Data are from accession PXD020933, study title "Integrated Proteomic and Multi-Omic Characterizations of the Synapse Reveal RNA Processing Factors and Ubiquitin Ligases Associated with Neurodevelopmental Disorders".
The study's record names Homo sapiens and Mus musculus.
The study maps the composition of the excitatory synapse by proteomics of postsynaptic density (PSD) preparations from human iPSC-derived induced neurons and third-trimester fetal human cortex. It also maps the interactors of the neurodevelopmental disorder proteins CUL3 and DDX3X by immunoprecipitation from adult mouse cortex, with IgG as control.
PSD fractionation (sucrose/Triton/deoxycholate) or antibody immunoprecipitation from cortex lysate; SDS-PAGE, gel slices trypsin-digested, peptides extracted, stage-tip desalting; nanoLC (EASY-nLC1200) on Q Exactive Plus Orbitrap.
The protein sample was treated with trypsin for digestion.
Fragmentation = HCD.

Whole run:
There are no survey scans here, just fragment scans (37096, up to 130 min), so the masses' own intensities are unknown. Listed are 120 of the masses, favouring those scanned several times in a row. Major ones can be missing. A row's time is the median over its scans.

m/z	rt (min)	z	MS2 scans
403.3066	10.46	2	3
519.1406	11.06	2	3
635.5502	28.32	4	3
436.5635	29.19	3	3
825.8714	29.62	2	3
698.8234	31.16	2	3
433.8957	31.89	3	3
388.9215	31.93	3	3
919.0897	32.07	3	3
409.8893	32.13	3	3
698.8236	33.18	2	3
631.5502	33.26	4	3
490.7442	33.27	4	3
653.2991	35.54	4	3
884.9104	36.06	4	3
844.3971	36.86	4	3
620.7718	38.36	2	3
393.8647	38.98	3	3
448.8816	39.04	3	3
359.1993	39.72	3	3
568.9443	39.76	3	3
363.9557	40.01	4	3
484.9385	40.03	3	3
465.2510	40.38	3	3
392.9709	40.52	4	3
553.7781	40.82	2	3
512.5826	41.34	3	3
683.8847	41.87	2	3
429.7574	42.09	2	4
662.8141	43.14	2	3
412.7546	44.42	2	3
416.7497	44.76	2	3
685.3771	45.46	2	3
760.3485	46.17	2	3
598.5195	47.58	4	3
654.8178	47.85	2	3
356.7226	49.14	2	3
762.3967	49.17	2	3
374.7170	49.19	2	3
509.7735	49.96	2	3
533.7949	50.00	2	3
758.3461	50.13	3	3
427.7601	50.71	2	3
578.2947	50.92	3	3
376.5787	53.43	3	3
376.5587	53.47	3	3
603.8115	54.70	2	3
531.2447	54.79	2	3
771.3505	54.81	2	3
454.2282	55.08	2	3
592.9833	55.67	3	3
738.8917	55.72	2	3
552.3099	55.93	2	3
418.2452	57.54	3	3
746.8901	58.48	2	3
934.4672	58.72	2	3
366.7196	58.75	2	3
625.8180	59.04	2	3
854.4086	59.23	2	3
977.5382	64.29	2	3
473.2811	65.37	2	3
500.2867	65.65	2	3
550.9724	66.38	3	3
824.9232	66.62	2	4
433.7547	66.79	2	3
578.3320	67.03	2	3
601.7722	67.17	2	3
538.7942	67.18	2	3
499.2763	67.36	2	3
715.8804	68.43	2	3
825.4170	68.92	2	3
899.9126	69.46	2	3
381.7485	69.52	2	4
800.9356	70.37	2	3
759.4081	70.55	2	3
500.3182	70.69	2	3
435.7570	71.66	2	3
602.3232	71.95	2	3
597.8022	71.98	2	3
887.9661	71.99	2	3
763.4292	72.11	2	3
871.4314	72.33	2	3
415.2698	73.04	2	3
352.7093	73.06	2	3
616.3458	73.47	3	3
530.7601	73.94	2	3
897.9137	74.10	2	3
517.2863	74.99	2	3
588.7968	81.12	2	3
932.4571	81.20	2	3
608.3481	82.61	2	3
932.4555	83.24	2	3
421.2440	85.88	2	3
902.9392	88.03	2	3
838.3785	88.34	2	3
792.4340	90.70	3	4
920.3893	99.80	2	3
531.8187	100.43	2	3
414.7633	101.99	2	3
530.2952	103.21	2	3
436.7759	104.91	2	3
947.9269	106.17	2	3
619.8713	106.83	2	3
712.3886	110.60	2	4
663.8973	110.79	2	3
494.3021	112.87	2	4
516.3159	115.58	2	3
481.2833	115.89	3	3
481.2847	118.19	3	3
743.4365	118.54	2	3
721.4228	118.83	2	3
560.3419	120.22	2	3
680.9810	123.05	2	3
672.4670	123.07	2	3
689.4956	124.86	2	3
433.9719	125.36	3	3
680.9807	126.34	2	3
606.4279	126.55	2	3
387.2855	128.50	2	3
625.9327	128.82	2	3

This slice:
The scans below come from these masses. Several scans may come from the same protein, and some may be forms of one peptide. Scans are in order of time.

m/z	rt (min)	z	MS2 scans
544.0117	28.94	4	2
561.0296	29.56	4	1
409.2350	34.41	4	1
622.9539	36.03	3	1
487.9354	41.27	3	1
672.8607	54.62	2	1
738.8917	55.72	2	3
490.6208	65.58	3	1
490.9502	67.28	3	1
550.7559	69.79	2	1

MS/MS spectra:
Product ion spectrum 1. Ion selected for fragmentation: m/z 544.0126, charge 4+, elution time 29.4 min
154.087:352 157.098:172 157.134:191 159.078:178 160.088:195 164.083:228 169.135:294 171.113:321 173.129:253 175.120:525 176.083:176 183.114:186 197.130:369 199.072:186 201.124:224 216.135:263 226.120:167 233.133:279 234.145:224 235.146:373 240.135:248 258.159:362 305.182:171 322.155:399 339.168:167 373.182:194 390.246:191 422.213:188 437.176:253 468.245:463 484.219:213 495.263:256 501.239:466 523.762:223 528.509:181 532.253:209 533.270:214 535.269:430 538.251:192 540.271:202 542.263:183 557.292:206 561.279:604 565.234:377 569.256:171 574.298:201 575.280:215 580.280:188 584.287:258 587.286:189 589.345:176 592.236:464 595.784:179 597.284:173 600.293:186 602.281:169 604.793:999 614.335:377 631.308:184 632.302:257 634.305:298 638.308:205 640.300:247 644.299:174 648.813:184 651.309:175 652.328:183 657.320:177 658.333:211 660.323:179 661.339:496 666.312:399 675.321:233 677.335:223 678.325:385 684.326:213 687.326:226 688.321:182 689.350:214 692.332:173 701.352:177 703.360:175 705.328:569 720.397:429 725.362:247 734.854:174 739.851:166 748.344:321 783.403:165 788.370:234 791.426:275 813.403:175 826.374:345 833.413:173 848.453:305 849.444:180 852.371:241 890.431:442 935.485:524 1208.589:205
Assigned peaks:
- 216.135: b2
- 234.145: y2
- 305.182: y3
- 468.245: y10++
- 523.762: y11-H2O++
- 535.269: y5
- 561.279: y12++
- 592.236: b5
- 595.784: y13-H2O++
- 604.793: y13++
- 652.328: y14-H2O++
- 661.339: y14++
- 677.335: a6
- 687.326: b6-H2O
- 703.360: y7-NH3
- 705.328: b6
- 720.397: y7
- 734.854: y15++
- 791.426: y8
- 848.453: y9
- 852.371: b7
- 935.485: y10
- 1208.589: y13
Candidate peptides:
#1 SKDTC[Carbamidomethyl]IM[Oxidation]ISGESGAGKTEASK	0.99
Protein: Unconventional myosin-Id (Myo1d, Q5SYD0)

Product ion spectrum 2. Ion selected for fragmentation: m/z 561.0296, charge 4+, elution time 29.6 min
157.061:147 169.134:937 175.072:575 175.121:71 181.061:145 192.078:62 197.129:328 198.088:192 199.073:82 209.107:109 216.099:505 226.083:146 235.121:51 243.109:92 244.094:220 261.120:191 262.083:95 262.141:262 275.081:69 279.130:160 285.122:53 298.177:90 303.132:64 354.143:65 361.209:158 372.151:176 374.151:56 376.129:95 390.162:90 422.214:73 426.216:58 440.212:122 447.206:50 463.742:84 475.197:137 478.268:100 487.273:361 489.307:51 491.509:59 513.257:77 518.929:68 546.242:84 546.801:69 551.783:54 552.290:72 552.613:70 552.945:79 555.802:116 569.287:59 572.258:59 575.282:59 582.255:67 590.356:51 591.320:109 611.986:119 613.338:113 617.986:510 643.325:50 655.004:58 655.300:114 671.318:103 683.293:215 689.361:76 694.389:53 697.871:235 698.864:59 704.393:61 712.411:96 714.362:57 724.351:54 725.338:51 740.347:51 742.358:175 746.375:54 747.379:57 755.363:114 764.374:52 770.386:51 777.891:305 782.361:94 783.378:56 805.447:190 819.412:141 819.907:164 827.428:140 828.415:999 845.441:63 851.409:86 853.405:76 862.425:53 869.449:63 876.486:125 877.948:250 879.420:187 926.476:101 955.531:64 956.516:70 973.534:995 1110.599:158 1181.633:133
Assigned peaks:
- 157.061: b2-H2O
- 169.134: internal-PV-CO
- 175.072: b2
- 197.129: internal-PV
- 198.088: internal-SQ-H2O
- 216.099: internal-SQ
- 235.121: internal-HP
- 244.094: b3-H2O
- 262.141: y2
- 275.081: internal-C[Carbamidomethyl]N
- 285.122: internal-SSQ-H2O
- 298.177: internal-PVT
- 303.132: internal-SSQ
- 361.209: y3
- 372.151: b4-H2O
- 374.151: internal-C[Carbamidomethyl]NV
- 376.129: internal-TC[Carbamidomethyl]N
- 390.162: b4
- 422.214: internal-NVAH
- 475.197: internal-VTC[Carbamidomethyl]N
- 478.268: y9-H2O++
- 487.273: y9++
- 489.307: y4
- 518.929: y14+++
- 546.801: y10-H2O++
- 552.613: y15+++
- 552.945: y15+++ isotope
- 555.802: y10++
- 590.356: y5
- 591.320: y11++
- 617.986: y17+++
- 671.318: internal-PVTC[Carbamidomethyl]NV
- 689.361: y13-NH3++
- 697.871: y13++
- 704.393: y6
- 777.891: y14++
- 805.447: y7
- 819.412: y15-H2O++
- 819.907: y15-NH3++
- 828.415: y15++
- 876.486: y8
- 877.948: y16++
- 926.476: y17++
- 955.531: y9-H2O
- 956.516: y9-NH3
- 973.534: y9
- 1110.599: y10
- 1181.633: y11
Candidate peptides:
#1 SSSQPVTC[Carbamidomethyl]NVAHPATNTKVDK	0.99

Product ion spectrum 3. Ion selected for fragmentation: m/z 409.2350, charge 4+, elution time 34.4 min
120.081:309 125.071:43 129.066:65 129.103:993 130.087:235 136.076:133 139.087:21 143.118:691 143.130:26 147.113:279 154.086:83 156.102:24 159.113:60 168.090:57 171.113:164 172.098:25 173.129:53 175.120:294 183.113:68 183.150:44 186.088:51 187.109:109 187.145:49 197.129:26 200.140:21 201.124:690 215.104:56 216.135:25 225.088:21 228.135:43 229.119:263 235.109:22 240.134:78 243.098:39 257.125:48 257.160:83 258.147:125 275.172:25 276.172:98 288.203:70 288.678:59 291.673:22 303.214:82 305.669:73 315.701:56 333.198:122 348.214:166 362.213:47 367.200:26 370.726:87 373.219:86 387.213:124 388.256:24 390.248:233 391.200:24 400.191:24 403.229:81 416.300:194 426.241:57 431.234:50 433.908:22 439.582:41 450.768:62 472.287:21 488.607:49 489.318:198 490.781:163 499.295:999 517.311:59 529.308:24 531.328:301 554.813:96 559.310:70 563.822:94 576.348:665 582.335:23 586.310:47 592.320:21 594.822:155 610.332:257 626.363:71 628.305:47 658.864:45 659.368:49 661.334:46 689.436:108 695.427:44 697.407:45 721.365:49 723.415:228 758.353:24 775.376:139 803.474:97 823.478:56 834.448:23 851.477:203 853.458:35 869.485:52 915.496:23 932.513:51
Assigned peaks:
- 120.081: F immonium
- 143.118: a2
- 171.113: b2
- 175.120: y1
- 257.125: internal-AGQ
- 257.160: internal-KAG
- 288.678: y5++
- 303.214: y2
- 373.219: y3-NH3
- 390.248: y3
- 439.582: y12+++
- 472.287: y4-NH3
- 488.607: y13+++
- 489.318: y4
- 517.311: b5
- 559.310: y10++
- 576.348: y5
- 586.310: y11-NH3++
- 594.822: y11++
- 658.864: y12++
- 659.368: y12++ isotope
- 689.436: y6
- 803.474: y7
- 915.496: y8-NH3
- 932.513: y8
Candidate peptides:
#1 AVFKAGQENISVSKR	0.90
Protein: Sodium/potassium-transporting ATPase subunit alpha-2 (Atp1a2, Q6PIE5)

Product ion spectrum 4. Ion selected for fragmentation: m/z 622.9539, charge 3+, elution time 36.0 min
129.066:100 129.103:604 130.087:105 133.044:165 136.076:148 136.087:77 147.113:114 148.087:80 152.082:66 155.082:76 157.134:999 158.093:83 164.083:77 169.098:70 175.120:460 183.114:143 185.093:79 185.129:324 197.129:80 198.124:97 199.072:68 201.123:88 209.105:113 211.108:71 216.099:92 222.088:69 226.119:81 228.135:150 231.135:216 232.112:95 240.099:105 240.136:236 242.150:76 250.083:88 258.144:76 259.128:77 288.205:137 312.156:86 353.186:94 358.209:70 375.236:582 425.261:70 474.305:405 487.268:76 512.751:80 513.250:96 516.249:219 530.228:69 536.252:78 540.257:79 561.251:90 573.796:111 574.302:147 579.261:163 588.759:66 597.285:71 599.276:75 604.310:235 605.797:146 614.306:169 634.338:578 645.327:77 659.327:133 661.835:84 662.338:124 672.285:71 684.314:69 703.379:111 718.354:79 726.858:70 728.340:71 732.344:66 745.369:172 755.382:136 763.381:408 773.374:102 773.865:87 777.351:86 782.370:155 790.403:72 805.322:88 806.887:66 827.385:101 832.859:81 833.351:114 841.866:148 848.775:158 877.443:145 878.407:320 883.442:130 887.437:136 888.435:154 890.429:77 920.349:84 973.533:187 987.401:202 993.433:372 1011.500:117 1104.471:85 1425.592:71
Assigned peaks:
- 133.044: C(cam) immonium
- 157.134: a2
- 158.093: y1-NH3
- 175.120: y1
- 185.129: b2
- 288.205: y2
- 358.209: y3-NH3
- 375.236: y3
- 474.305: y4
- 561.251: y9++
- 599.276: y15+++
- 634.338: y5
- 659.327: b6
- 728.340: b7-H2O
- 745.369: y6-H2O
- 763.381: y6
- 777.351: y13++
- 832.859: y14-H2O++
- 833.351: y14-NH3++
- 841.866: y14++
- 878.407: y7
- 993.433: y8
- 1104.471: b10
- 1425.592: y12
Candidate peptides:
#1 AIEKGC[Carbamidomethyl]SQDDEC[Carbamidomethyl]VSLR	0.99
Protein: Disks large-associated protein 1 (Dlgap1, Q9D415)

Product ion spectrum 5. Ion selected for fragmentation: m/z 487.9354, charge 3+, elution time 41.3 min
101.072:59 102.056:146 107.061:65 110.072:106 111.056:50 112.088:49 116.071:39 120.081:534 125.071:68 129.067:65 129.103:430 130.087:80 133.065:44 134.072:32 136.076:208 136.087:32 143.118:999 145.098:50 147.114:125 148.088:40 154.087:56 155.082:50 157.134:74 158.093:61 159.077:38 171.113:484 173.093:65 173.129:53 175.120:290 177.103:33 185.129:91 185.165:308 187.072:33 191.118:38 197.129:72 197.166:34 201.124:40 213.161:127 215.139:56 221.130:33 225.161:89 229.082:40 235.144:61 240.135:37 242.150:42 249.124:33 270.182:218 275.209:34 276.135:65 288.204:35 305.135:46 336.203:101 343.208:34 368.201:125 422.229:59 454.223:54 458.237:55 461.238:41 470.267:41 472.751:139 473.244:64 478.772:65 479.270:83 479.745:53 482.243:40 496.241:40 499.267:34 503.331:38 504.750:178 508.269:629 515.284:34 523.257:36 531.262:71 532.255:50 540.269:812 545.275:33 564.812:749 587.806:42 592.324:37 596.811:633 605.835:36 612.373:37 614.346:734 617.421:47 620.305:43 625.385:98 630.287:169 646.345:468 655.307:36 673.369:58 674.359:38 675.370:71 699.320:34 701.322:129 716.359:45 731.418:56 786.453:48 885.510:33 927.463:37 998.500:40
Assigned peaks:
- 112.088: R-NH3 immonium
- 143.118: a2
- 158.093: y1-NH3
- 171.113: b2
- 175.120: y1
- 270.182: b3
- 336.203: y6-CH4SO++
- 368.201: y6++
- 422.229: y8-CH4SO++
- 454.223: y8++
- 472.751: y9-CH4SO++
- 496.241: y9-NH3++
- 504.750: y9++
- 508.269: y10-CH4SO++
- 531.262: y10-H2O++
- 540.269: y10++
- 564.812: y11-CH4SO++
- 587.806: y11-H2O++
- 596.811: y11++
- 612.373: b7
- 614.346: y12-CH4SO++
- 646.345: y12++
Candidate peptides:
#1 GIVIATGDRTVM[Oxidation]GR	0.99
Protein: Sodium/potassium-transporting ATPase subunit alpha-2 (Atp1a2, Q6PIE5)

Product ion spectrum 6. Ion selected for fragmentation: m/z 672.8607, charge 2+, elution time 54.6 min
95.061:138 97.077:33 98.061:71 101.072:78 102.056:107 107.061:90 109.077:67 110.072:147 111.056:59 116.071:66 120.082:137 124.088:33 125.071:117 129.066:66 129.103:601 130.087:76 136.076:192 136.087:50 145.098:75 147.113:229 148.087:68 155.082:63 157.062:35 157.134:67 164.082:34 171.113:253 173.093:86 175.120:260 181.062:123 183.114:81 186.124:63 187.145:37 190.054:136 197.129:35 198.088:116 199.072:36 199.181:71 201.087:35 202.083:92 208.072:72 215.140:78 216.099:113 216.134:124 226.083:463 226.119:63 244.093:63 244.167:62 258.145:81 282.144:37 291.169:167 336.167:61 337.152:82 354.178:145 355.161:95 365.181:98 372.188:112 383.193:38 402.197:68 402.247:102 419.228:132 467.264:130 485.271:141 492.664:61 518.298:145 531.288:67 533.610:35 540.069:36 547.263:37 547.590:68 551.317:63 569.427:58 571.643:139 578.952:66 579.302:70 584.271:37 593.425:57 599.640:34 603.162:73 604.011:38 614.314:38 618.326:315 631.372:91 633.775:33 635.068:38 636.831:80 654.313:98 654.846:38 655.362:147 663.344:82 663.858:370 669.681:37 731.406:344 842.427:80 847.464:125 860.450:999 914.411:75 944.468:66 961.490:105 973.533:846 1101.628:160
Assigned peaks:
- 102.056: E immonium
- 129.066: a1
- 157.062: b1
- 175.120: y1
- 216.099: a2
- 216.134: internal-SK
- 226.083: b2-H2O
- 244.093: b2
- 354.178: b3-H2O
- 355.161: b3-NH3
- 372.188: b3
- 402.247: y3
- 467.264: b4-H2O
- 485.271: b4
- 531.288: y4
- 551.317: y9++
- 614.314: b5
- 618.326: y5
- 663.858: parent-H2O++
- 731.406: y6
- 860.450: y7
- 973.533: y8
- 1101.628: y9
Candidate peptides:
#1 [Acetyl]-NSKIEISELNR	0.85
Protein: Keratin, type II cytoskeletal 1 (KRT1, P04264, Homo sapiens) (or a close relative), a common contaminant

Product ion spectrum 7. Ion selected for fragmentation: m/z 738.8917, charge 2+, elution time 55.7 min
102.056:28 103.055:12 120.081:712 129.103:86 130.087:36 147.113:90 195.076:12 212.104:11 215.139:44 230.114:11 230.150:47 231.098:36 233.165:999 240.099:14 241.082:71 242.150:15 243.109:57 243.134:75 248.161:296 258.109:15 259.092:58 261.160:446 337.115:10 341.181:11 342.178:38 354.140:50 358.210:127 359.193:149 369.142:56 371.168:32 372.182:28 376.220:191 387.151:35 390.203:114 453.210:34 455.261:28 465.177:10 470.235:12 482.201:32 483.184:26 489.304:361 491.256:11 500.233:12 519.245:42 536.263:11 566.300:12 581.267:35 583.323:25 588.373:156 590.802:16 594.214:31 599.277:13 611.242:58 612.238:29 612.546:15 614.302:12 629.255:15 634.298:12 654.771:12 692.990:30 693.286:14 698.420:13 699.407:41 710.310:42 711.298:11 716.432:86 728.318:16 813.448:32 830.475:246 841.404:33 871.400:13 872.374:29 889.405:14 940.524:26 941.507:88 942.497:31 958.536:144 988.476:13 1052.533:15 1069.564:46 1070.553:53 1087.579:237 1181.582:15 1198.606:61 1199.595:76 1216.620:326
Assigned peaks:
- 102.056: E immonium
- 120.081: F immonium
- 129.103: y1-H2O
- 130.087: y1-NH3
- 147.113: y1
- 212.104: internal-QT-H2O
- 215.139: internal-LE-CO
- 230.114: internal-QT
- 230.150: y2-H2O
- 231.098: internal-EQ[Deamidated]-CO
- 233.165: a2
- 241.082: internal-EQ[Deamidated]-H2O
- 242.150: internal-LQ
- 243.109: internal-QN
- 243.134: internal-LE
- 248.161: y2
- 258.109: internal-Q[Deamidated]Q
- 259.092: internal-EQ[Deamidated]
- 261.160: b2
- 342.178: internal-NQV
- 358.210: y3-H2O
- 359.193: y3-NH3
- 369.142: internal-EQ[Deamidated]Q-H2O
- 371.168: internal-QNQ
- 376.220: y3
- 387.151: internal-EQ[Deamidated]Q
- 390.203: b3
- 455.261: internal-NQVL
- 470.235: internal-QNQV
- 489.304: y4
- 500.233: internal-LEQ[Deamidated]Q
- 519.245: b4
- 588.373: y5
- 698.420: y6-H2O
- 699.407: y6-NH3
- 716.432: y6
- 813.448: y7-NH3
- 830.475: y7
- 871.400: b7-H2O
- 872.374: b7-NH3
- 889.405: b7
- 940.524: y8-H2O
- 941.507: y8-NH3
- 958.536: y8
- 988.476: b8
- 1069.564: y9-H2O
- 1070.553: y9-NH3
- 1087.579: y9
- 1198.606: y10-H2O
- 1199.595: y10-NH3
- 1216.620: y10
Candidate peptides:
#1 FLEQ[Deamidated]QNQVLQTK	0.99
Protein: Keratin, type II cytoskeletal 1 (KRT1, P04264, Homo sapiens) (or a close relative), a common contaminant

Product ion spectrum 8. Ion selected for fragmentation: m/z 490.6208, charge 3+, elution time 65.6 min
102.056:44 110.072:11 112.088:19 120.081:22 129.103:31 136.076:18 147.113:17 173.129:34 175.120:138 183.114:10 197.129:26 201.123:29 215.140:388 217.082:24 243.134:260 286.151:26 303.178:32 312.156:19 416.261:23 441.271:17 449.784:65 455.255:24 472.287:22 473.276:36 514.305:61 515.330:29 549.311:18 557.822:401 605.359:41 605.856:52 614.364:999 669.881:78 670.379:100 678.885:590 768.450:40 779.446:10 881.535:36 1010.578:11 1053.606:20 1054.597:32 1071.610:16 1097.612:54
Assigned peaks:
- 102.056: E immonium
- 112.088: R-NH3 immonium
- 173.129: internal-IS-CO
- 175.120: y1
- 183.114: internal-IS-H2O
- 201.123: internal-IS
- 215.140: a2
- 217.082: internal-SE
- 243.134: b2
- 286.151: y2-NH3
- 303.178: y2
- 416.261: y3
- 441.271: y7-NH3++
- 449.784: y7++
- 514.305: y8++
- 515.330: y4
- 549.311: y9-NH3++
- 557.822: y9++
- 605.359: y10-H2O++
- 605.856: y10-NH3++
- 614.364: y10++
- 669.881: y11-H2O++
- 670.379: y11-H2O++ isotope
- 678.885: y11++
- 768.450: y6-NH3
- 881.535: y7-NH3
- 1010.578: y8-NH3
- 1054.597: b9
- 1097.612: y9-NH3
Candidate peptides:
#1 IEISELNRVIQR	0.99
Protein: Keratin, type II cytoskeletal 1 (KRT1, P04264, Homo sapiens) (or a close relative), a common contaminant

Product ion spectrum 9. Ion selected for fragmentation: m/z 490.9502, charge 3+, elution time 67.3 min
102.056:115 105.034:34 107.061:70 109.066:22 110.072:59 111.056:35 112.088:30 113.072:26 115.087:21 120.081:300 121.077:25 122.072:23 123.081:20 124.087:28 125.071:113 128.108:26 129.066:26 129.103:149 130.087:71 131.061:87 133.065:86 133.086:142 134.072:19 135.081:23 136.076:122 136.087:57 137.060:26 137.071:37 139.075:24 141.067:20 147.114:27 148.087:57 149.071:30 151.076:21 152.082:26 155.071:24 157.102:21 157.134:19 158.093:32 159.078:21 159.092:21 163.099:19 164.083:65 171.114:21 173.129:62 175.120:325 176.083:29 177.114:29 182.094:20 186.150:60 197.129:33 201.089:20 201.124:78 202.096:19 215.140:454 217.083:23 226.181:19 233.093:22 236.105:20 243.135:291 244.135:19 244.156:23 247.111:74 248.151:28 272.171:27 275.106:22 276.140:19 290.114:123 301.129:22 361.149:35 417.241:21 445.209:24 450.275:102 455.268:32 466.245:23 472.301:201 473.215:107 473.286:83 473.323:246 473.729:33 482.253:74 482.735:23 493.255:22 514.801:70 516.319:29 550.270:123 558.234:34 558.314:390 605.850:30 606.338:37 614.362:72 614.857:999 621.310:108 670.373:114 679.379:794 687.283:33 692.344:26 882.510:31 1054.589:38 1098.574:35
Against scan 8, the neutral mass is about 0.99 Da heavier. The peaks in common include that scan's b2, b9 and y1. Shifted by that mass, divided by the ion's charge: scan 8's y3 to 417.241, y4 to 516.319, y7++ to 450.275, y8++ to 514.801, y9++ to 558.314.
Assigned peaks:
- 102.056: E immonium
- 112.088: R-NH3 immonium
- 158.093: y1-NH3
- 173.129: internal-IS-CO
- 175.120: y1
- 201.124: internal-IS
- 215.140: a2
- 217.083: internal-SE
- 243.135: b2
- 417.241: y3
- 450.275: y7++
- 514.801: y8++
- 516.319: y4
- 558.314: y9++
- 605.850: y10-H2O++
- 606.338: y10-NH3++
- 614.857: y10++
- 670.373: y11-H2O++
- 679.379: y11++
- 882.510: y7-NH3
- 1054.589: b9
Candidate peptides:
#1 IEISELNRVIQ[Deamidated]R	0.98
Protein: Keratin, type II cytoskeletal 1 (KRT1, P04264, Homo sapiens) (or a close relative), a common contaminant

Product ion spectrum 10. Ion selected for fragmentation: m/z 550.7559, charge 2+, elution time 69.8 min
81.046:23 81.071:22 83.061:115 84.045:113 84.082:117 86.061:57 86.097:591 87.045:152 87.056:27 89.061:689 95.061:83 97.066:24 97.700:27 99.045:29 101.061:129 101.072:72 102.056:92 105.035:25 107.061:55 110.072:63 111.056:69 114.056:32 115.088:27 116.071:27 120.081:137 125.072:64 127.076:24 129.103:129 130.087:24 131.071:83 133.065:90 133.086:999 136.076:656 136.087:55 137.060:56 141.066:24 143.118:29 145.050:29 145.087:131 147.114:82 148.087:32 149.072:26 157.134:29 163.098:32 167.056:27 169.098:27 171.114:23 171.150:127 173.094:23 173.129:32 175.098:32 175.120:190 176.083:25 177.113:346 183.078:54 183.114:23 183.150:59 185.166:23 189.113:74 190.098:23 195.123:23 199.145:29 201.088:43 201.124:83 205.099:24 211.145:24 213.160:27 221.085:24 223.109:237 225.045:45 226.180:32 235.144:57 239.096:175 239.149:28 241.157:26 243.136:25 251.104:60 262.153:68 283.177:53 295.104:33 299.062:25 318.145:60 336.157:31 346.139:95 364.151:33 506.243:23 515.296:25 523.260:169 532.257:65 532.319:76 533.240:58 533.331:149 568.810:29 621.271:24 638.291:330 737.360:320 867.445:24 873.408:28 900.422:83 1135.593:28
Assigned peaks:
- 86.061: a1
- 87.056: N immonium
- 114.056: b1
- 120.081: F immonium
- 136.076: Y immonium
- 173.094: a2
- 175.120: y1
- 183.078: b2-H2O
- 201.088: b2
- 336.157: a3
- 346.139: b3-H2O
- 364.151: b3
- 506.243: y4-NH3
- 523.260: y4
- 621.271: y5-NH3
- 638.291: y5
- 737.360: y6
- 900.422: y7
Candidate peptides:
#1 [Acetyl]-ASYVDNSFR	0.99
Protein: Isoform 2 of Rap guanine nucleotide exchange factor 2 (RAPGEF2, Q9Y4G8-2, Homo sapiens)

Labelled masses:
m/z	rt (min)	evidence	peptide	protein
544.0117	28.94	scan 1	SKDTC[Carbamidomethyl]IM[Oxidation]ISGESGAGKTEASK	Myo1d
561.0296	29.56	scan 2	SSSQPVTC[Carbamidomethyl]NVAHPATNTKVDK	-
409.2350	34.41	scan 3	AVFKAGQENISVSKR	Atp1a2
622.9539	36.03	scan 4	AIEKGC[Carbamidomethyl]SQDDEC[Carbamidomethyl]VSLR	Dlgap1
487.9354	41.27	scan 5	GIVIATGDRTVM[Oxidation]GR	Atp1a2
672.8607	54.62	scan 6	[Acetyl]-NSKIEISELNR	KRT1 of Homo sapiens (or a close relative), a contaminant
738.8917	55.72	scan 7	FLEQ[Deamidated]QNQVLQTK	KRT1 of Homo sapiens (or a close relative), a contaminant
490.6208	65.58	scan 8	IEISELNRVIQR	KRT1 of Homo sapiens (or a close relative), a contaminant
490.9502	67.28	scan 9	IEISELNRVIQ[Deamidated]R	KRT1 of Homo sapiens (or a close relative), a contaminant
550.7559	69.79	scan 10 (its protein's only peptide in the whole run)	[Acetyl]-ASYVDNSFR	RAPGEF2 (rests on one peptide)

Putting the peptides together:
- Scans 3 and 5: 2 peptides of Sodium/potassium-transporting ATPase subunit alpha-2 (Atp1a2, Q6PIE5). These scans cover residues 254-267 and 429-443 of its 1020 residues.
- Scans 6, 7, 8 and 9: 3 peptides of Keratin, type II cytoskeletal 1 (KRT1, P04264, Homo sapiens), a common contaminant. These scans cover residues 200-211 and 393-407 of its 644 residues. 2 of the peptides could also come from a close relative.